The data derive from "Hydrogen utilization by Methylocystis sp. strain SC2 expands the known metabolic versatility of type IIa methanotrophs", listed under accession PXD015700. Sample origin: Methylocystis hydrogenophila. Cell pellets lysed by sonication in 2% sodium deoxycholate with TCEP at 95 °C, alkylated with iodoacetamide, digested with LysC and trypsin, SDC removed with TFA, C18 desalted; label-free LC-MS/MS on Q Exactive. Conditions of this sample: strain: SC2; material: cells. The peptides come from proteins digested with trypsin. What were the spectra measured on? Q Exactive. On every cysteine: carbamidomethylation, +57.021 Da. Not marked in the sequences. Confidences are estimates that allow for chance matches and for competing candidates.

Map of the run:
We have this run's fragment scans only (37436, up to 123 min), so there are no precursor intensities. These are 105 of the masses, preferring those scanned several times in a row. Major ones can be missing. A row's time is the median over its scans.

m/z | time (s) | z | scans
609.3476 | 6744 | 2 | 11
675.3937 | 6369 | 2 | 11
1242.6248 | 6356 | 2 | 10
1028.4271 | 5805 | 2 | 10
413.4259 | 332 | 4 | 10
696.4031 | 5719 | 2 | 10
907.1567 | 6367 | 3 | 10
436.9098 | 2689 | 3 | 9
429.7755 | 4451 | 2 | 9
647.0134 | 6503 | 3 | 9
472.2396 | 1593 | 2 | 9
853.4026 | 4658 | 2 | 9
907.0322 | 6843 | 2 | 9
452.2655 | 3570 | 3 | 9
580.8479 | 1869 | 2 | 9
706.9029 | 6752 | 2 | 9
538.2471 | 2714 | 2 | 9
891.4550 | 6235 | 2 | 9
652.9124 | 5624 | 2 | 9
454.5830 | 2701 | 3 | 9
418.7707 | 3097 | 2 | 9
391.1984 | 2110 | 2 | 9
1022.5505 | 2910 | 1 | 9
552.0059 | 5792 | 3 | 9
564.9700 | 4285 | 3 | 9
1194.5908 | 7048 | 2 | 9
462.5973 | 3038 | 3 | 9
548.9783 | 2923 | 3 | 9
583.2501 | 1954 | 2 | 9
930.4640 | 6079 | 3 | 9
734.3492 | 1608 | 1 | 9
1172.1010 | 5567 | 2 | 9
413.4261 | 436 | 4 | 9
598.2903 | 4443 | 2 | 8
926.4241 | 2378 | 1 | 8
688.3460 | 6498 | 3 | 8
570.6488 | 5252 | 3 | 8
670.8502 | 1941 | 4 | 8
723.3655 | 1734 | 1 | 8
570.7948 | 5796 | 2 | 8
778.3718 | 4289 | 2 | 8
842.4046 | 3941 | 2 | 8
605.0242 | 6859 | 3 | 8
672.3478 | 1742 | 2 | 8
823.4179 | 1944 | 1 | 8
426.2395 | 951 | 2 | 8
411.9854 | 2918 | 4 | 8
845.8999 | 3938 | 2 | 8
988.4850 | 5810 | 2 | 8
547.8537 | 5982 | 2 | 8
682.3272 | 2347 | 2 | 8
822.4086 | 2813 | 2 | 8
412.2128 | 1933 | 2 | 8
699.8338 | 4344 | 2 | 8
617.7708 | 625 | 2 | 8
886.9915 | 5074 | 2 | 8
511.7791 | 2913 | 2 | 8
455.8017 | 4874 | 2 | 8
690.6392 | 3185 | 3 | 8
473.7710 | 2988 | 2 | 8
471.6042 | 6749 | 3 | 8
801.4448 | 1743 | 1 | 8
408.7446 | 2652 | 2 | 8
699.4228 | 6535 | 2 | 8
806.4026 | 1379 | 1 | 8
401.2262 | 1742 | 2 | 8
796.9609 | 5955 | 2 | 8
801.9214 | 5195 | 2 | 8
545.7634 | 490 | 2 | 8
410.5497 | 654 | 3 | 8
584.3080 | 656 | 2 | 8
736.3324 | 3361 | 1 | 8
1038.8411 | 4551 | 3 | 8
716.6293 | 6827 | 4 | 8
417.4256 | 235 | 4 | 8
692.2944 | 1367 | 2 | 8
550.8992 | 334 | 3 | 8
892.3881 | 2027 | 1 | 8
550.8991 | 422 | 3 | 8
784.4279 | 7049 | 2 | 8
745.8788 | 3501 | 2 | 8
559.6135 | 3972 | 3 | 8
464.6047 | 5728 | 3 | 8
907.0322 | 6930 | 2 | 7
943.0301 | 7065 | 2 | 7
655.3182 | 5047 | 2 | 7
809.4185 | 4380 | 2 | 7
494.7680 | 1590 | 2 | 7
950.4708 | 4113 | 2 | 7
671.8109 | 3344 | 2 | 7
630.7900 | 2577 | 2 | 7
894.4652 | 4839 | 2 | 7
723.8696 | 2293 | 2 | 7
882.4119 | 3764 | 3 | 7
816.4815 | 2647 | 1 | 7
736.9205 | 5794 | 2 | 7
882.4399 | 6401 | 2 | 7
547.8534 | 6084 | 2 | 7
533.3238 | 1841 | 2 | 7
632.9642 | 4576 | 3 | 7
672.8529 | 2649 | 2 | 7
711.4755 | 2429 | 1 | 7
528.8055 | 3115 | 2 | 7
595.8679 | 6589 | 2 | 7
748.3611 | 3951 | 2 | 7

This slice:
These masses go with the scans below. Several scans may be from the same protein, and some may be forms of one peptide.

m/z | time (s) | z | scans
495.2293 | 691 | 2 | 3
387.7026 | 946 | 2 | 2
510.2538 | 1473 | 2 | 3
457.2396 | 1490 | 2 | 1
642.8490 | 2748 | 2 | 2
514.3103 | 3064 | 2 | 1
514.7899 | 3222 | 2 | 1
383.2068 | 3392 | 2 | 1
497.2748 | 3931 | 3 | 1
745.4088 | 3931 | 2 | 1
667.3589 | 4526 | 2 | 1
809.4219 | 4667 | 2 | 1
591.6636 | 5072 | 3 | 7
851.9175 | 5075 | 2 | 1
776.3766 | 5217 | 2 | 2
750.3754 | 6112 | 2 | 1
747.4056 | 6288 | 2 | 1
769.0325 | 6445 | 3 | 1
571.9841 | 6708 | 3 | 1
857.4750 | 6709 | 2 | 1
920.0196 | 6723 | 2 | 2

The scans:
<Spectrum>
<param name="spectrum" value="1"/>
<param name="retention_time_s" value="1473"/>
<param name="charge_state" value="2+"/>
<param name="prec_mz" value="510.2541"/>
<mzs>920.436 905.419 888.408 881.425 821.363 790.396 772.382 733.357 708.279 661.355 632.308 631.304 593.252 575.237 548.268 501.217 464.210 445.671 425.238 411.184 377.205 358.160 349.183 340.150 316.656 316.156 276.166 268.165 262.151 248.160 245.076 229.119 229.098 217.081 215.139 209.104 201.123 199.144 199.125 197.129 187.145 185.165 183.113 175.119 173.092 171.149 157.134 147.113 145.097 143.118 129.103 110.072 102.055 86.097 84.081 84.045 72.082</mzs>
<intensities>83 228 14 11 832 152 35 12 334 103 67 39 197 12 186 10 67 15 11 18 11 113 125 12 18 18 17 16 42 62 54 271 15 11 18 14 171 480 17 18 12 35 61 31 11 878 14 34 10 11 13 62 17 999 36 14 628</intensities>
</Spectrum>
Putative IDs:
  VVLDEDSSR (99%)
Source protein: Transcription termination/antitermination protein NusA (nusA, A0ABX6EI30, Methylocystis rosea)
Peak annotations: {"y1": 175.119, "y2": 262.151, "y3": 349.183, "y4": 464.210, "y5": 593.252, "y6": 708.279, "y7": 821.363, "y7 2+": 411.184, "y8": 920.436, "b2": 199.144, "y5-H2O": 575.237, "a2": 171.149, "int LD-CO": 201.123, "int DE-CO": 217.081, "int LD": 229.119, "int DE": 245.076, "int LDE-H2O": 340.150, "int LDE": 358.160, "imm. V": 72.082, "imm. E-H2O": 84.045, "imm. L/I": 86.097, "imm. E": 102.055}

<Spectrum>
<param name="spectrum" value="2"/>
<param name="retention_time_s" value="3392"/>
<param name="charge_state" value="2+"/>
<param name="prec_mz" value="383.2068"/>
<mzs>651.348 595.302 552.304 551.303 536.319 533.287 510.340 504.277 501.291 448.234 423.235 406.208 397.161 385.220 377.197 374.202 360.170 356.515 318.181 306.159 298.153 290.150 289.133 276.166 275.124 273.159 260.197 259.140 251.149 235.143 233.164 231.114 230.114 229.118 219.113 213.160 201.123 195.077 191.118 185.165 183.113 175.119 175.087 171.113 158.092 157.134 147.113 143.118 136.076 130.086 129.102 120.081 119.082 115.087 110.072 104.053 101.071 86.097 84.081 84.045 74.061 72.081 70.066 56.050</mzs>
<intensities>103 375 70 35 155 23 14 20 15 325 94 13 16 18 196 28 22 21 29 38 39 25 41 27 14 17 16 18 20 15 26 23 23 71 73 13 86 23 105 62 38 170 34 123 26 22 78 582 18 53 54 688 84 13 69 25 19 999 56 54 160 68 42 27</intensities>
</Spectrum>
Putative IDs:
  GLFAAMR (98%)
Source protein: Uncharacterized protein (EHO51_13450, A0A3G8M8K1, Methylocystis rosea)
Peak annotations: {"y1": 175.119, "y2": 306.159, "y3": 377.197, "y4": 448.234, "y5": 595.302, "y5 2+": 298.153, "b2": 171.113, "b3": 318.181, "y1-NH3": 158.092, "y2-NH3": 289.133, "y3-NH3": 360.170, "a2": 143.118, "p-H2O 2+": 374.202, "int FA-CO": 191.118, "int FA": 219.113, "int FAA": 290.150, "imm. L/I": 86.097, "imm. M": 104.053, "imm. F": 120.081}

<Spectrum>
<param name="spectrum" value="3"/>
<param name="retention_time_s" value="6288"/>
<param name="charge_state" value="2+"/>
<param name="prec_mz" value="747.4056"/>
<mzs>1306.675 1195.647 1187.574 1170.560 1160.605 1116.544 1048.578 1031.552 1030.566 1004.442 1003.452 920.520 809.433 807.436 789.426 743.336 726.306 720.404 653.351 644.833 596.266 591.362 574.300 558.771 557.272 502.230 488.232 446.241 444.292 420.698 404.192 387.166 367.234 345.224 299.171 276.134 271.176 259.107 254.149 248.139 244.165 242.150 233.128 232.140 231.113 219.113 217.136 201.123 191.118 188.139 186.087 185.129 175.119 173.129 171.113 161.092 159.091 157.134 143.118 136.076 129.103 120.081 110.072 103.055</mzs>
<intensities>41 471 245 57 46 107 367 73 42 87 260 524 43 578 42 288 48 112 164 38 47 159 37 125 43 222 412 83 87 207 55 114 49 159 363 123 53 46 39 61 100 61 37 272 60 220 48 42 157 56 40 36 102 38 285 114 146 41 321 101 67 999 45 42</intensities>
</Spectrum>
Putative IDs: not identified

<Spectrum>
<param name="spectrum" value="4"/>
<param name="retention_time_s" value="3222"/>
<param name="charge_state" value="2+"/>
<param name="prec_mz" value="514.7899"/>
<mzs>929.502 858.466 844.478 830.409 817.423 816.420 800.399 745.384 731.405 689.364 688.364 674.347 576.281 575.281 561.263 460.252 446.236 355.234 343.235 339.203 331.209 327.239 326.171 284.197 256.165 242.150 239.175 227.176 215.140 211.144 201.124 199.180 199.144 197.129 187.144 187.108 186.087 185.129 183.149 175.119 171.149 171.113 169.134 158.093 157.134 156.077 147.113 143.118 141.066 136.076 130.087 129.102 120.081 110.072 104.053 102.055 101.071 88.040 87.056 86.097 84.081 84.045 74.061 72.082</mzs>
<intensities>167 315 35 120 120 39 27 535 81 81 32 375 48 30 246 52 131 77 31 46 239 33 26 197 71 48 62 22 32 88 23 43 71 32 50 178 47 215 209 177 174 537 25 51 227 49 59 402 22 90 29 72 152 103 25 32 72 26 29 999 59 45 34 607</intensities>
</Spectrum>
Putative IDs:
  VALAIDDGVR (99%)
Source protein: Uncharacterized protein (EHO51_13450, A0A3G8M8K1, Methylocystis rosea)
Peak annotations: {"y1": 175.119, "y3": 331.209, "y4": 446.236, "y5": 561.263, "y6": 674.347, "y7": 745.384, "y8": 858.466, "y9": 929.502, "b2": 171.113, "b3": 284.197, "b4": 355.234, "y1-NH3": 158.093, "a2": 143.118, "a4": 327.239, "int AL-CO": 157.134, "int AL": 185.129, "int ALA": 256.165, "imm. V": 72.082, "imm. L/I": 86.097, "imm. D": 88.040}

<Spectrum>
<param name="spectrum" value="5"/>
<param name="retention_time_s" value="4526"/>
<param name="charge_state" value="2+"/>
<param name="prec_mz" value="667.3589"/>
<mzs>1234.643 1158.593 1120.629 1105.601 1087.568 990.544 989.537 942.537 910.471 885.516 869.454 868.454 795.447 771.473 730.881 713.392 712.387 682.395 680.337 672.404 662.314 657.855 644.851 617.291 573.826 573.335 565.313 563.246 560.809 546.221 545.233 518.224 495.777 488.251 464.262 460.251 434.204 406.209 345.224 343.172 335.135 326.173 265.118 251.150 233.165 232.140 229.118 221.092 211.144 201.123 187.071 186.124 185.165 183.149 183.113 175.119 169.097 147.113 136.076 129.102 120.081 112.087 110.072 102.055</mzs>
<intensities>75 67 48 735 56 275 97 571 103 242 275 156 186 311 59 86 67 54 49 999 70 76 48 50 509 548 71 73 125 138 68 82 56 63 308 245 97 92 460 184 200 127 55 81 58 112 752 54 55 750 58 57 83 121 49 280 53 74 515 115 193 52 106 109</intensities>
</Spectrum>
Putative IDs:
  VEYGNVVIDLGR (99%)
Source protein: Transcription termination/antitermination protein NusA (nusA, A0ABX6EI30, Methylocystis rosea)
Peak annotations: {"y1": 175.119, "y2": 232.140, "y3": 345.224, "y4": 460.251, "y5": 573.335, "y6": 672.404, "y7": 771.473, "y8": 885.516, "y9": 942.537, "y10": 1105.601, "y11": 1234.643, "b2": 229.118, "b5": 563.246, "b6": 662.314, "b5-H2O": 545.233, "b5-NH3": 546.221, "a2": 201.123, "int YG": 221.092, "int YGN": 335.135, "int YGNV": 434.204, "imm. E": 102.055, "imm. R-NH3": 112.087, "imm. Y": 136.076}

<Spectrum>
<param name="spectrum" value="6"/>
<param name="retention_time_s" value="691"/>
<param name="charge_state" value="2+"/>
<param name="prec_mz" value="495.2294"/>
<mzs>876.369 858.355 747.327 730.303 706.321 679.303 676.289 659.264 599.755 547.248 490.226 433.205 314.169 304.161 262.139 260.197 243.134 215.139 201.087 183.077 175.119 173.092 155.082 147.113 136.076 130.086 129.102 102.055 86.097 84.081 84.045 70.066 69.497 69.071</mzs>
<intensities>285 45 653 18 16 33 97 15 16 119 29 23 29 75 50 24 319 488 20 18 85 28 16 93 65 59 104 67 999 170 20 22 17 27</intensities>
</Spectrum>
Putative IDs:
  IEAENEER (99%)
Source protein: Transcription termination/antitermination protein NusA (nusA, A0ABX6EI30, Methylocystis rosea)
Peak annotations: {"y1": 175.119, "y2": 304.161, "y3": 433.205, "y4": 547.248, "y5": 676.289, "y6": 747.327, "y7": 876.369, "b2": 243.134, "b3": 314.169, "y5-NH3": 659.264, "y6-NH3": 730.303, "y7-H2O": 858.355, "a2": 215.139, "int EA-CO": 173.092, "int EA-H2O": 183.077, "int EA": 201.087, "imm. E-H2O": 84.045, "imm. L/I": 86.097, "imm. E": 102.055}

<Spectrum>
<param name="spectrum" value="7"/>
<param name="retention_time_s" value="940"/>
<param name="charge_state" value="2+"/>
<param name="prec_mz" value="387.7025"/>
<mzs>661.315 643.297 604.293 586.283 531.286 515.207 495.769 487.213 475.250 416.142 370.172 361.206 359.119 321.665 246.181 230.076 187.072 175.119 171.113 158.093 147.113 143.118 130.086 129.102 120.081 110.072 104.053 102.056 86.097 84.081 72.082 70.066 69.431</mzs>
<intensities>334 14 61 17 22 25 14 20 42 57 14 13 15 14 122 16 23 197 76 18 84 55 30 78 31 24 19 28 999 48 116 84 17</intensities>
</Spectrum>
Putative IDs:
  LGENDVK (99%)
Source protein: Transcription termination/antitermination protein NusA (nusA, A0ABX6EI30, Methylocystis rosea)
Peak annotations: {"y1": 147.113, "y2": 246.181, "y3": 361.206, "y4": 475.250, "y5": 604.293, "y6": 661.315, "b2": 171.113, "y1-H2O": 129.102, "y1-NH3": 130.086, "y5-H2O": 586.283, "a2": 143.118, "int GE": 187.072, "int ND": 230.076, "int END": 359.119, "int GEND": 416.142, "imm. V": 72.082, "imm. K-NH3": 84.081, "imm. L/I": 86.097, "imm. E": 102.056}

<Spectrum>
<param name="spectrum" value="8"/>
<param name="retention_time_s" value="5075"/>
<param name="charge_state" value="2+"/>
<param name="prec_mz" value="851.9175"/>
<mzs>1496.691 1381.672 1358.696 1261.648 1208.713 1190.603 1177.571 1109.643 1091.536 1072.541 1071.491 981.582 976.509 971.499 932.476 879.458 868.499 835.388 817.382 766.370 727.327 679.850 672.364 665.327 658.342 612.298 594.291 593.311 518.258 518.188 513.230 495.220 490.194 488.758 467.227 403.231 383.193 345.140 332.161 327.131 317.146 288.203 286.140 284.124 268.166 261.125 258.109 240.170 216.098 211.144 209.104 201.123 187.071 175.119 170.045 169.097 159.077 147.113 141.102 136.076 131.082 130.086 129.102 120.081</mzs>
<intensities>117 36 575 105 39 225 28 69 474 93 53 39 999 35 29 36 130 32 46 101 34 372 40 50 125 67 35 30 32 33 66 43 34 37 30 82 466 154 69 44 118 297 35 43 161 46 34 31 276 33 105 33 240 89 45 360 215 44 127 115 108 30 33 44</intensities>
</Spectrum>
Putative IDs:
  SAGEPAVDPLTFDDLR (99%)
Source protein: Uncharacterized protein (EHO51_13450, A0A3G8M8K1, Methylocystis rosea)
Peak annotations: {"y1": 175.119, "y2": 288.203, "y3": 403.231, "y4": 518.258, "y5": 665.327, "y6": 766.370, "y7": 879.458, "y8": 976.509, "y8 2+": 488.758, "y9": 1091.536, "y10": 1190.603, "y11": 1261.648, "y12": 1358.696, "y12 2+": 679.850, "b2": 159.077, "b3": 216.098, "b4": 345.140, "b6": 513.230, "b7": 612.298, "b8": 727.327, "b4-H2O": 327.131, "b6-H2O": 495.220, "b7-H2O": 594.291, "a2": 131.082, "a4": 317.146, "int PA-CO": 141.102, "int PA": 169.097, "int GE": 187.071, "int PL": 211.144, "int AGE": 258.109, "int PAV": 268.166, "int GEP": 284.124, "int AVD": 286.140, "int PAVD": 383.193, "imm. F": 120.081}
Likely co-fragmented peptide: YPAYVQLPNNLGVVR (2+), giving b2 261.125, b3 332.161, y8 868.499, y9 981.582, y10 1109.643, y11 1208.713

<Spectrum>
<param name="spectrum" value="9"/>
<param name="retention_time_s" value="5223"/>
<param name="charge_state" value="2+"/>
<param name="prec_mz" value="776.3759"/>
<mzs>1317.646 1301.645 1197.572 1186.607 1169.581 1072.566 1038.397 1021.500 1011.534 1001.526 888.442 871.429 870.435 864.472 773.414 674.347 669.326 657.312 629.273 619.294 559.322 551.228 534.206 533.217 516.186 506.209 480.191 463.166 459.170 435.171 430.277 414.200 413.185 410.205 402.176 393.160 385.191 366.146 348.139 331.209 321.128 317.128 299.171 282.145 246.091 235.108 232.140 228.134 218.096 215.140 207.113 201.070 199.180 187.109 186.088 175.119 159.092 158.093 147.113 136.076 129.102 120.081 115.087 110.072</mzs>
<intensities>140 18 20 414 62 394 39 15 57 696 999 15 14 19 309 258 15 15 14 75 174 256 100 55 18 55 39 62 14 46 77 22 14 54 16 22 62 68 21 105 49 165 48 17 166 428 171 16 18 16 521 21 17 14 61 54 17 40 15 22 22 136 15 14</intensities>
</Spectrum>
Putative IDs:
  SFMNAIDVDEVVGR (99%)
Source protein: Transcription termination/antitermination protein NusA (nusA, A0ABX6EI30, Methylocystis rosea)
Peak annotations: {"y1": 175.119, "y2": 232.140, "y3": 331.209, "y4": 430.277, "y5": 559.322, "y6": 674.347, "y7": 773.414, "y8": 888.442, "y9": 1001.526, "y10": 1072.566, "y11": 1186.607, "y12": 1317.646, "b2": 235.108, "b3": 366.146, "b4": 480.191, "b5": 551.228, "y1-NH3": 158.093, "y8-H2O": 870.435, "y11-NH3": 1169.581, "b3-H2O": 348.139, "b4-NH3": 463.166, "b5-H2O": 533.217, "b5-NH3": 534.206, "a2": 207.113, "int NA": 186.088, "int MN-CO": 218.096, "int MN": 246.091, "int NAI": 299.171, "int MNA": 317.128, "int FMN": 393.160, "int NAID": 414.200, "int DVDE": 459.170, "imm. F": 120.081}

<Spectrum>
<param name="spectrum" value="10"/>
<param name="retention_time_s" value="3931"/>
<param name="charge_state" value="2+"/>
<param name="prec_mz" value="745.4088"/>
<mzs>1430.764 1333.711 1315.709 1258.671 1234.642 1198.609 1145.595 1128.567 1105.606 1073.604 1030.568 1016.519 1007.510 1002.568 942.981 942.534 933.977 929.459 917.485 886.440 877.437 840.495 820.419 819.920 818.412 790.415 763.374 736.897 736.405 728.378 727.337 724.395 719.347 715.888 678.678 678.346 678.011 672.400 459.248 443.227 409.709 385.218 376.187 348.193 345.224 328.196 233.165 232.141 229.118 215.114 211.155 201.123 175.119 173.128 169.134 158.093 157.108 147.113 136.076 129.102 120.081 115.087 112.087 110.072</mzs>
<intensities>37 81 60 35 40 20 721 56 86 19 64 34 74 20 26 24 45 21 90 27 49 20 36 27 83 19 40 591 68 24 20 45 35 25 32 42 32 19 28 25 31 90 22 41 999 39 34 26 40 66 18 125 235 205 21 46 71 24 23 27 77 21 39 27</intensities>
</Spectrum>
Compared with scan 5, this peptide measures about 156.10 Da heavier. Recurring here: scan 5's y1, y2, y3, y6, y9, y10 and y11. Moved by the same mass: scan 5's b2 to 385.218 (b3 here), b5 to 719.347 (b6 here), b6 to 818.412 (b7 here).
Putative IDs:
  RVEYGNVVIDLGR (99%)
Source protein: Transcription termination/antitermination protein NusA (nusA, A0ABX6EI30, Methylocystis rosea)
Peak annotations: {"y1": 175.119, "y2": 232.141, "y3": 345.224, "y6": 672.400, "y9": 942.534, "y10": 1105.606, "y11": 1234.642, "y12": 1333.711, "b3": 385.218, "b6": 719.347, "b7": 818.412, "b7 2+": 409.709, "b8": 917.485, "b8 2+": 459.248, "b9": 1030.568, "b10": 1145.595, "b11": 1258.671, "b12": 1315.709, "y1-H2O": 157.108, "y1-NH3": 158.093, "y2-NH3": 215.114, "y3-NH3": 328.196, "y4-NH3": 443.227, "b10-NH3": 1128.567, "a7": 790.415, "a9": 1002.568, "p-H2O 2+": 736.405, "p-NH3 2+": 736.897, "int VE-CO": 201.123, "int VE": 229.118, "imm. R-NH3": 112.087, "imm. Y": 136.076}

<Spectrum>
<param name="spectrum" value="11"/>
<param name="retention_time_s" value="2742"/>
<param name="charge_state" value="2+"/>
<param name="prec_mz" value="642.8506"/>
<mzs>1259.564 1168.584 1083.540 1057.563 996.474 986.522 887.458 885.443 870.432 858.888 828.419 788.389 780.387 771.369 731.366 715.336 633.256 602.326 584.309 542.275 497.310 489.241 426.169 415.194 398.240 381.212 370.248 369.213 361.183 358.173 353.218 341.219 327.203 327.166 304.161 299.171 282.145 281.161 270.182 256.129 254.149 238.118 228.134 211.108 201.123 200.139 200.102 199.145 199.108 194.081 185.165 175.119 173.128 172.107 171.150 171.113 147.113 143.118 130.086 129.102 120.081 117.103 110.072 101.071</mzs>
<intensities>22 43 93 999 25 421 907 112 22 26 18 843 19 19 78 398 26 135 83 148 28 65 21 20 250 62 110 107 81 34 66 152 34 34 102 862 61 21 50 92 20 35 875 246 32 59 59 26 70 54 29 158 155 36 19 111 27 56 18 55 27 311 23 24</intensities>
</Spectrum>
Putative IDs:
  VQAVVGELQGER (99%)
Source protein: Transcription termination/antitermination protein NusA (nusA, A0ABX6EI30, Methylocystis rosea)
Peak annotations: {"y1": 175.119, "y2": 304.161, "y3": 361.183, "y4": 489.241, "y5": 602.326, "y6": 731.366, "y7": 788.389, "y8": 887.458, "y9": 986.522, "y10": 1057.563, "b2": 228.134, "b3": 299.171, "b4": 398.240, "b5": 497.310, "y5-H2O": 584.309, "y7-NH3": 771.369, "y8-NH3": 870.432, "b2-NH3": 211.108, "b3-H2O": 281.161, "b3-NH3": 282.145, "b4-NH3": 381.212, "a2": 200.139, "a4": 370.248, "int AV-CO": 143.118, "int AV": 171.113, "int VV-CO": 171.150, "int QA-CO": 172.107, "int VV": 199.145, "int QA": 200.102, "int AVV": 270.182, "int AVVG": 327.203, "imm. Q": 101.071}

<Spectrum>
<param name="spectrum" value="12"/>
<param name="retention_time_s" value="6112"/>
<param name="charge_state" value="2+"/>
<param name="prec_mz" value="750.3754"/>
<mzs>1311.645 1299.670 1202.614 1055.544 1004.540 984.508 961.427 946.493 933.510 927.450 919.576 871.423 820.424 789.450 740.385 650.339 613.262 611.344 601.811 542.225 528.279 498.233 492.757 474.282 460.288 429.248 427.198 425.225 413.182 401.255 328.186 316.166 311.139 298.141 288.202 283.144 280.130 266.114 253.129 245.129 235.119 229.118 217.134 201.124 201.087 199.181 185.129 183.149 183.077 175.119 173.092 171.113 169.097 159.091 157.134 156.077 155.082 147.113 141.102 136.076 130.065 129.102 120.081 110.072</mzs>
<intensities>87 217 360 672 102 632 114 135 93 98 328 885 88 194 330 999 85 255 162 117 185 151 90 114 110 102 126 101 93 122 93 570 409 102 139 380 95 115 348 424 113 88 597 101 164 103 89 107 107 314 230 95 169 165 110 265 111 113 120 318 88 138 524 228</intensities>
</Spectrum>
Putative IDs:
  EAPFAIMEHWLR (99%)
Source protein: Uncharacterized protein (EHO51_13450, A0A3G8M8K1, Methylocystis rosea)
Peak annotations: {"y1": 175.119, "y2": 288.202, "y3": 474.282, "y4": 611.344, "y5": 740.385, "y6": 871.423, "y7": 984.508, "y7 2+": 492.757, "y8": 1055.544, "y8 2+": 528.279, "y9": 1202.614, "y9 2+": 601.811, "y10": 1299.670, "y10 2+": 650.339, "b2": 201.087, "b3": 298.141, "b2-H2O": 183.077, "b3-H2O": 280.130, "b4-H2O": 427.198, "b5-H2O": 498.233, "a2": 173.092, "int AP-CO": 141.102, "int AI-CO": 157.134, "int AP": 169.097, "int AI": 185.129, "int PF-CO": 217.134, "int PF": 245.129, "int APF": 316.166, "int PFAI": 429.248, "imm. H": 110.072, "imm. F": 120.081, "imm. W": 159.091}

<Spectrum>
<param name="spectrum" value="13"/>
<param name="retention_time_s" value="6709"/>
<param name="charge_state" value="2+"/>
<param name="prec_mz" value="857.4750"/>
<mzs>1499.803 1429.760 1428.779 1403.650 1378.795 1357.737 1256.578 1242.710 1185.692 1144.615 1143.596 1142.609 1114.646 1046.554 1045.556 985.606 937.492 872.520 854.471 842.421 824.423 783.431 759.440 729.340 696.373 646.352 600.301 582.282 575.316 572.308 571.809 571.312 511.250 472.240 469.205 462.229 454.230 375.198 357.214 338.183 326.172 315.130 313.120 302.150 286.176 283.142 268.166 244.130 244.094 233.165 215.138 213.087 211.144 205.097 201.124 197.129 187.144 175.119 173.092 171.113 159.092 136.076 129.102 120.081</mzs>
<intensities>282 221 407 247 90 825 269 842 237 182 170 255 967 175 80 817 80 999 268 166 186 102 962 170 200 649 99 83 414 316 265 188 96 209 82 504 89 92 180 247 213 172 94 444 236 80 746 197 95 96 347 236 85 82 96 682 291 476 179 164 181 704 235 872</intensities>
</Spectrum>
Putative IDs:
  LTAADGAELILALSAER (99%)
Source protein: a variant or close relative of Uncharacterized protein (EHO51_13450, A0A3G8M8K1, Methylocystis rosea)
Peak annotations: {"y1": 175.119, "y3": 375.198, "y4": 462.229, "y5": 575.316, "y6": 646.352, "y7": 759.440, "y8": 872.520, "y9": 985.606, "y10": 1114.646, "y11": 1185.692, "y12": 1242.710, "y13": 1357.737, "y14": 1428.779, "y15": 1499.803, "b2": 215.138, "b3": 286.176, "b4": 357.214, "b5": 472.240, "b7": 600.301, "b8": 729.340, "b9": 842.421, "b2-H2O": 197.129, "b3-H2O": 268.166, "b5-H2O": 454.230, "b6-H2O": 511.250, "b7-H2O": 582.282, "b9-H2O": 824.423, "b10-H2O": 937.492, "a2": 187.144, "a7": 572.308, "int TA": 173.092, "int LS": 201.124, "int ADG": 244.094, "int TAA": 244.130, "int AADG": 315.130}

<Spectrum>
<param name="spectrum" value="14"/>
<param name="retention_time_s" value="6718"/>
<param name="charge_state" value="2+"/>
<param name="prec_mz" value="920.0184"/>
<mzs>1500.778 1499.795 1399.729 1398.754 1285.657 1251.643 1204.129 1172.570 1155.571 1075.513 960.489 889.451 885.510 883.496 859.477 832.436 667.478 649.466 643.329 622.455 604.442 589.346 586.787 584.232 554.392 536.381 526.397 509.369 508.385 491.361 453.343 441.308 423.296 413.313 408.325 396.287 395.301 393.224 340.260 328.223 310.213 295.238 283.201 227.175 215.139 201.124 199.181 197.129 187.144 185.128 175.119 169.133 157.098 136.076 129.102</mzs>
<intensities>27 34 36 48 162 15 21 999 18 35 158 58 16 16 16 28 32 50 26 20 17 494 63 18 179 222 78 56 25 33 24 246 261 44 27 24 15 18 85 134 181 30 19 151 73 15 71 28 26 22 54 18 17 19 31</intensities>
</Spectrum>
Putative IDs:
  LLLTLLPDAGGADPVAFR (99%)
Source protein: Uncharacterized protein (EHO51_13450, A0A3G8M8K1, Methylocystis rosea)
Peak annotations: {"y1": 175.119, "y3": 393.224, "y5": 589.346, "y8": 832.436, "y9": 889.451, "y10": 960.489, "y11": 1075.513, "y12": 1172.570, "y12 2+": 586.787, "y13": 1285.657, "y13 2+": 643.329, "y15": 1499.795, "b2": 227.175, "b3": 340.260, "b4": 441.308, "b5": 554.392, "b6": 667.478, "b4-H2O": 423.296, "b5-H2O": 536.381, "b6-H2O": 649.466, "a2": 199.181, "a4": 413.313, "a5": 526.397, "int PV-CO": 169.133, "int LT-CO": 187.144, "int PV": 197.129, "int LT": 215.139, "int LLT-H2O": 310.213, "int LLT": 328.223}

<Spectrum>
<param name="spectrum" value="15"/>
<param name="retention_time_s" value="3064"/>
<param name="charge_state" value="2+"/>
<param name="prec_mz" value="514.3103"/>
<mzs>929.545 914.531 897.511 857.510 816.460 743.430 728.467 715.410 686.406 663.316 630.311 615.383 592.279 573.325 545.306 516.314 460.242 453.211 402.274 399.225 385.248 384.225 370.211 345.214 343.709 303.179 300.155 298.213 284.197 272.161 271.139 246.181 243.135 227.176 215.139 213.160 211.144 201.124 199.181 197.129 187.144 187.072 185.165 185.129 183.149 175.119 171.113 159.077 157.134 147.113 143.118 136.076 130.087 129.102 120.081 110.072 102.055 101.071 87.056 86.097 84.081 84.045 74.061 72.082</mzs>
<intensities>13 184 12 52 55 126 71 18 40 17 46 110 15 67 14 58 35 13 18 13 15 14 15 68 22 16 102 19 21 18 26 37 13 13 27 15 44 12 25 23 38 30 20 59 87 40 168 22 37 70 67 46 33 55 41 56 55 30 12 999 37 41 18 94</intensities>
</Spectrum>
Putative IDs:
  IGEIVNGVVK (99%)
Source protein: Transcription termination/antitermination protein NusA (nusA, A0ABX6EI30, Methylocystis rosea)
Peak annotations: {"y1": 147.113, "y2": 246.181, "y4": 402.274, "y5": 516.314, "y6": 615.383, "y7": 728.467, "y8": 857.510, "y9": 914.531, "b2": 171.113, "b3": 300.155, "y1-H2O": 129.102, "y1-NH3": 130.087, "y4-NH3": 385.248, "y9-NH3": 897.511, "a2": 143.118, "a3": 272.161, "int GE-CO": 159.077, "int IV-CO": 185.165, "int GE": 187.072, "int IV": 213.160, "int EI-CO": 215.139, "int EI": 243.135, "int VNG": 271.139, "int VNGV": 370.211, "int IVNG": 384.225, "int GEIV": 399.225, "imm. V": 72.082, "imm. E-H2O": 84.045, "imm. K-NH3": 84.081, "imm. L/I": 86.097, "imm. N": 87.056, "imm. E": 102.055}

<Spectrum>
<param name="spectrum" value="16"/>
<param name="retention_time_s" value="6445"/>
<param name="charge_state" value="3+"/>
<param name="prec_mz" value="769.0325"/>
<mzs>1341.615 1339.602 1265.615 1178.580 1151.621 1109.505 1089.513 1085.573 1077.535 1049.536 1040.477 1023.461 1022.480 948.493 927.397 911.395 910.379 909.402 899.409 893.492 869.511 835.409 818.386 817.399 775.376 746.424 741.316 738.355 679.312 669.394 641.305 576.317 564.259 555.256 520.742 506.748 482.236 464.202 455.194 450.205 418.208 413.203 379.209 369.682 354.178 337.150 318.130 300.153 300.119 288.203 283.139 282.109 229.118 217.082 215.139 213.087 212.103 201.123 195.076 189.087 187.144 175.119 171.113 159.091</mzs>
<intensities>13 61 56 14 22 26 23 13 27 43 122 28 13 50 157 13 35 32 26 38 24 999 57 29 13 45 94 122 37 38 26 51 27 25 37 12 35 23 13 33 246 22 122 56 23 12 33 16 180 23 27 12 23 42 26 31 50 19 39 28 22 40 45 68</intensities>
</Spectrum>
Putative IDs:
  NPAAQSGDWISETLPPFDFGR (99%)
Source protein: Transcription termination/antitermination protein NusA (nusA, A0ABX6EI30, Methylocystis rosea)
Peak annotations: {"y1": 175.119, "y3": 379.209, "y5": 641.305, "y6": 738.355, "y6 2+": 369.682, "y7": 835.409, "y7 2+": 418.208, "y8": 948.493, "y9": 1049.536, "y10": 1178.580, "y11": 1265.615, "b2": 212.103, "b3": 283.139, "b4": 354.178, "b5": 482.236, "b8": 741.316, "b9": 927.397, "b10": 1040.477, "y7-H2O": 817.399, "y7-NH3": 818.386, "b2-NH3": 195.076, "b4-NH3": 337.150, "b10-NH3": 1023.461, "b11-H2O": 1109.505, "b13-H2O": 1339.602, "int TL-CO": 187.144, "int SE-CO": 189.087, "int IS": 201.123, "int TL": 215.139, "int SE": 217.082, "int SET-H2O": 300.119, "int SET": 318.130, "imm. W": 159.091}

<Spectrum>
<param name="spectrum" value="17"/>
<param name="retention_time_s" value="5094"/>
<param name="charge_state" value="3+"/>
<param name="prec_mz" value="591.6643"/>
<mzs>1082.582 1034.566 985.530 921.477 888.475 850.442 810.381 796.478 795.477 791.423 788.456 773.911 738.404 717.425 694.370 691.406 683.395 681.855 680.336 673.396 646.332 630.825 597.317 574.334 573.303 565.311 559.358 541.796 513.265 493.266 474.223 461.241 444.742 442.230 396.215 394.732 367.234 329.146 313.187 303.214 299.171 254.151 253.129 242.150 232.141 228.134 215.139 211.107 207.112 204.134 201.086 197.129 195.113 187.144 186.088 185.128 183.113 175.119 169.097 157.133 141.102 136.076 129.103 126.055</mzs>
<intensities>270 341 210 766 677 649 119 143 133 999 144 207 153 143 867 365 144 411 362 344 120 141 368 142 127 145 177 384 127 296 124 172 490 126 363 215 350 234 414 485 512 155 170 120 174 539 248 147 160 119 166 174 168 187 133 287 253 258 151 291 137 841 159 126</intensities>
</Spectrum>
Putative IDs:
  LRIPDSIEESATLLGR via the M+3 peak (55%)
Source protein: Uncharacterized protein (EHO51_13450, A0A3G8M8K1, Methylocystis rosea), if the peptide is right
Peak annotations: {"y1": 175.119, "y2": 232.141, "y5": 559.358, "y7": 717.425, "y13 2+": 694.370, "b7": 795.477, "b11-H2O 2+": 597.317, "b7 M+1": 796.478}

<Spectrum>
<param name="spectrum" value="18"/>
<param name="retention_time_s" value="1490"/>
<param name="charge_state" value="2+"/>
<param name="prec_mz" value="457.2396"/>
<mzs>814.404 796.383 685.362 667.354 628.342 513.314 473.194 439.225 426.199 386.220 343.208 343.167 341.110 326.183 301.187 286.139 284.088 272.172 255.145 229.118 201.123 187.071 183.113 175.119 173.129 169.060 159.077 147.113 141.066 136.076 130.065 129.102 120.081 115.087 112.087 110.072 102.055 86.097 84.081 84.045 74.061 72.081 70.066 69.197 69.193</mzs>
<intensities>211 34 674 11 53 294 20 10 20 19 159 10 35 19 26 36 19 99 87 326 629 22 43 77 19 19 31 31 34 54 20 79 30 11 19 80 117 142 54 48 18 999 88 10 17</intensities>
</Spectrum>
Putative IDs:
  VEGDGLAPR (99%)
Source protein: Uncharacterized protein (EHO51_13450, A0A3G8M8K1, Methylocystis rosea)
Peak annotations: {"y1": 175.119, "y2": 272.172, "y3": 343.208, "y5": 513.314, "y6": 628.342, "y7": 685.362, "y8": 814.404, "b2": 229.118, "b3": 286.139, "y2-NH3": 255.145, "y3-NH3": 326.183, "y7-H2O": 667.354, "a2": 201.123, "int EG-CO": 159.077, "int EG-H2O": 169.060, "int EG": 187.071, "imm. P": 70.066, "imm. V": 72.081, "imm. E-H2O": 84.045, "imm. L/I": 86.097, "imm. E": 102.055, "imm. R-NH3": 112.087}

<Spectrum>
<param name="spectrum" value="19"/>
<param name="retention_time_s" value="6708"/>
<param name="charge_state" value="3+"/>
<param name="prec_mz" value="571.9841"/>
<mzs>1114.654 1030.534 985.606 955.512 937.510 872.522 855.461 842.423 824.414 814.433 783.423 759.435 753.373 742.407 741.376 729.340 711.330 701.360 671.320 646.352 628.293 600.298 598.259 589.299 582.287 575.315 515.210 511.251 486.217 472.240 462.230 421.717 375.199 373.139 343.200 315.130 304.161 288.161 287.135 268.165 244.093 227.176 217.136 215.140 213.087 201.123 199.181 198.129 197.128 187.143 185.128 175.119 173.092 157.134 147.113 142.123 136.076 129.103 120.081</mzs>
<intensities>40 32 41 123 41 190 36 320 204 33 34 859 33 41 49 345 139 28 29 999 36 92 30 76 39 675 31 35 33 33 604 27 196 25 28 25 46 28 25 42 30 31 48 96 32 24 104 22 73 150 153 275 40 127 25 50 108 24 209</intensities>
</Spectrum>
Same neutral mass as scan 13, at another charge and at about the same time. Recurring here: scan 13's y3, y4, y5, y6, y7, y8, y9 and y10.
Putative IDs:
  LTAADGAELILALSAER (99%)
Source protein: a variant or close relative of Uncharacterized protein (EHO51_13450, A0A3G8M8K1, Methylocystis rosea)
Peak annotations: {"y1": 175.119, "y2": 304.161, "y3": 375.199, "y4": 462.230, "y5": 575.315, "y5 2+": 288.161, "y6": 646.352, "y7": 759.435, "y8": 872.522, "y9": 985.606, "y10": 1114.654, "b2": 215.140, "b5": 472.240, "b7": 600.298, "b8": 729.340, "b9": 842.423, "b10": 955.512, "y2-NH3": 287.135, "y7-NH3": 742.407, "b2-H2O": 197.128, "b3-H2O": 268.165, "b6-H2O": 511.251, "b7-H2O": 582.287, "b8-H2O": 711.330, "b9-H2O": 824.414, "b10-H2O": 937.510, "a2": 187.143, "a9": 814.433, "int LA-CO": 157.134, "int TA": 173.092, "int LA": 185.128, "int LI-CO": 199.181, "int LS": 201.123, "int LI": 227.176, "int ADG": 244.093, "int AADG": 315.130, "int ALSA": 343.200, "b2-H2O M+1": 198.129}

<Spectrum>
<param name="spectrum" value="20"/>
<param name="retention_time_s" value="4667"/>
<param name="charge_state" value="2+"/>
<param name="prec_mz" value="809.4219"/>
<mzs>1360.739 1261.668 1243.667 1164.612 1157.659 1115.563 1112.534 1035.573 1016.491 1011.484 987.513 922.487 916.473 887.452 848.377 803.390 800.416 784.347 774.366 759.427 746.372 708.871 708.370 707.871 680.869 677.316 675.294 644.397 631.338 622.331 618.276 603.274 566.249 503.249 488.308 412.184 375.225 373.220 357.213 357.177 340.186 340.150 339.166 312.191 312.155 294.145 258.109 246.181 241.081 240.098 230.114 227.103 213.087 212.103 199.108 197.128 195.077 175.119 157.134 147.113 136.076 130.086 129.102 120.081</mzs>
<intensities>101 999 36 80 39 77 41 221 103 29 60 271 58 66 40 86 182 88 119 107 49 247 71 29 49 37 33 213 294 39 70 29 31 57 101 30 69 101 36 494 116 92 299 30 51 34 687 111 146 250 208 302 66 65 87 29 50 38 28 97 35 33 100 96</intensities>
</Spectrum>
Putative IDs:
  QEVPEIYDGVIEVK (99%)
Source protein: Transcription termination/antitermination protein NusA (nusA, A0ABX6EI30, Methylocystis rosea)
Peak annotations: {"y1": 147.113, "y2": 246.181, "y3": 375.225, "y4": 488.308, "y6": 644.397, "y7": 759.427, "y8": 922.487, "y9": 1035.573, "y10": 1164.612, "y11": 1261.668, "y11 2+": 631.338, "y12": 1360.739, "y12 2+": 680.869, "b2": 258.109, "b3": 357.177, "y1-H2O": 129.102, "y1-NH3": 130.086, "y3-H2O": 357.213, "y11-H2O": 1243.667, "y11-H2O 2+": 622.331, "b2-H2O": 240.098, "b2-NH3": 241.081, "b3-H2O": 339.166, "b3-NH3": 340.150, "b5-NH3": 566.249, "b10-H2O": 1112.534, "a2": 230.114, "p-H2O 2+": 800.416, "int VP": 197.128, "int PE-CO": 199.108, "int PE": 227.103, "int PEI": 340.186, "int PEIY": 503.249, "int PEIYD": 618.276, "int PEIYDG": 675.294, "imm. Y": 136.076}

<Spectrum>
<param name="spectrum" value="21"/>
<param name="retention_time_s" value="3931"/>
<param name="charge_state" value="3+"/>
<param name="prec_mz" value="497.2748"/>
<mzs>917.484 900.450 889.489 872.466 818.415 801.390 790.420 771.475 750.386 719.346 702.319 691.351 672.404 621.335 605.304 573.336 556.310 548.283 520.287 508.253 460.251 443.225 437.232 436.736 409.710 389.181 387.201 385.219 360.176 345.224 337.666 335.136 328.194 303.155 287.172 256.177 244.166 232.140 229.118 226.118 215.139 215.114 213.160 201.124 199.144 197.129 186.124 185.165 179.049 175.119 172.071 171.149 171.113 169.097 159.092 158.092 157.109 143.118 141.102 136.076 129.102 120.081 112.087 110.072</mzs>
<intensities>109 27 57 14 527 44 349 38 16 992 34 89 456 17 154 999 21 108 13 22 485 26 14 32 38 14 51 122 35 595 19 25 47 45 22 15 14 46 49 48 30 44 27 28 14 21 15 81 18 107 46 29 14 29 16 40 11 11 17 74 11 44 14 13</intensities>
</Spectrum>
The same neutral mass as scan 10, at another charge and at about the same time. The peaks in common include scan 10's b6, b7, b7 2+, b8, y1, y2, y3 and y6.
Putative IDs:
  RVEYGNVVIDLGR (99%)
Source protein: Transcription termination/antitermination protein NusA (nusA, A0ABX6EI30, Methylocystis rosea)
Peak annotations: {"y1": 175.119, "y2": 232.140, "y3": 345.224, "y4": 460.251, "y5": 573.336, "y5 2+": 287.172, "y6": 672.404, "y7": 771.475, "b2": 256.177, "b3": 385.219, "b4": 548.283, "b5": 605.304, "b5 2+": 303.155, "b6": 719.346, "b6 2+": 360.176, "b7": 818.415, "b7 2+": 409.710, "b8": 917.484, "y1-H2O": 157.109, "y1-NH3": 158.092, "y2-NH3": 215.114, "y3-NH3": 328.194, "y4-NH3": 443.225, "y5-NH3": 556.310, "b2-NH3 2+": 120.081, "b6-NH3": 702.319, "b7-NH3": 801.390, "b8-NH3": 900.450, "b11-NH3 2+": 621.335, "a4": 520.287, "a6": 691.351, "a7": 790.420, "a8": 889.489, "int LG-CO": 143.118, "int LG": 171.113, "int VV-CO": 171.149, "int GN": 172.071, "int VI-CO": 185.165, "int VV": 199.144, "int VE-CO": 201.124, "int VI": 213.160, "int VE": 229.118, "int YGN": 335.136, "imm. R-NH3": 112.087, "imm. Y": 136.076}

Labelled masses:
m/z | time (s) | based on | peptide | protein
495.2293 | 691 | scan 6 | IEAENEER | nusA
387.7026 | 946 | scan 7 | LGENDVK | nusA
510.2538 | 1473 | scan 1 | VVLDEDSSR | nusA
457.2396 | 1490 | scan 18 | VEGDGLAPR | Uncharacterized protein (A0A3G8M8K1)
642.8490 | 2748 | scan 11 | VQAVVGELQGER | nusA
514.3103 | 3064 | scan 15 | IGEIVNGVVK | nusA
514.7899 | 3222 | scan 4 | VALAIDDGVR | Uncharacterized protein (A0A3G8M8K1)
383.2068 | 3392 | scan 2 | GLFAAMR | Uncharacterized protein (A0A3G8M8K1)
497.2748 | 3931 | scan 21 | RVEYGNVVIDLGR | nusA
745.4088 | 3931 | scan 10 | RVEYGNVVIDLGR | nusA
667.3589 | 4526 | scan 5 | VEYGNVVIDLGR | nusA
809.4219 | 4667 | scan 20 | QEVPEIYDGVIEVK | nusA
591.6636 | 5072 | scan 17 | LRIPDSIEESATLLGR via the M+3 peak (uncertain) | Uncharacterized protein (A0A3G8M8K1), if the peptide is right
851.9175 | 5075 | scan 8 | SAGEPAVDPLTFDDLR | Uncharacterized protein (A0A3G8M8K1)
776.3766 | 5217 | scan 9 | SFMNAIDVDEVVGR | nusA
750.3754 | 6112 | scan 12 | EAPFAIMEHWLR | Uncharacterized protein (A0A3G8M8K1)
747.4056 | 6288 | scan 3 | no label | -
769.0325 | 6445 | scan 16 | NPAAQSGDWISETLPPFDFGR | nusA
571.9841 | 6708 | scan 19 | LTAADGAELILALSAER | a variant or close relative of Uncharacterized protein (A0A3G8M8K1)
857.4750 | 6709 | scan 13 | LTAADGAELILALSAER | a variant or close relative of Uncharacterized protein (A0A3G8M8K1)
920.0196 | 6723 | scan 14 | LLLTLLPDAGGADPVAFR | Uncharacterized protein (A0A3G8M8K1)

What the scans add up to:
- Scans 1, 5, 6, 7, 9, 10, 11, 15, 16, 20 and 21: 10 peptides of Transcription termination/antitermination protein NusA (nusA, A0ABX6EI30, Methylocystis rosea). These scans cover residues 89-109, 139-161, 215-228, 263-274, 300-308, 362-375, 421-428 and 452-458 of its 531 residues.
- Scans 2, 4, 8, 12, 13, 14, 18 and 19: 7 peptides of Uncharacterized protein (EHO51_13450, A0A3G8M8K1, Methylocystis rosea) or of its close relatives. Scan 17 may belong here too.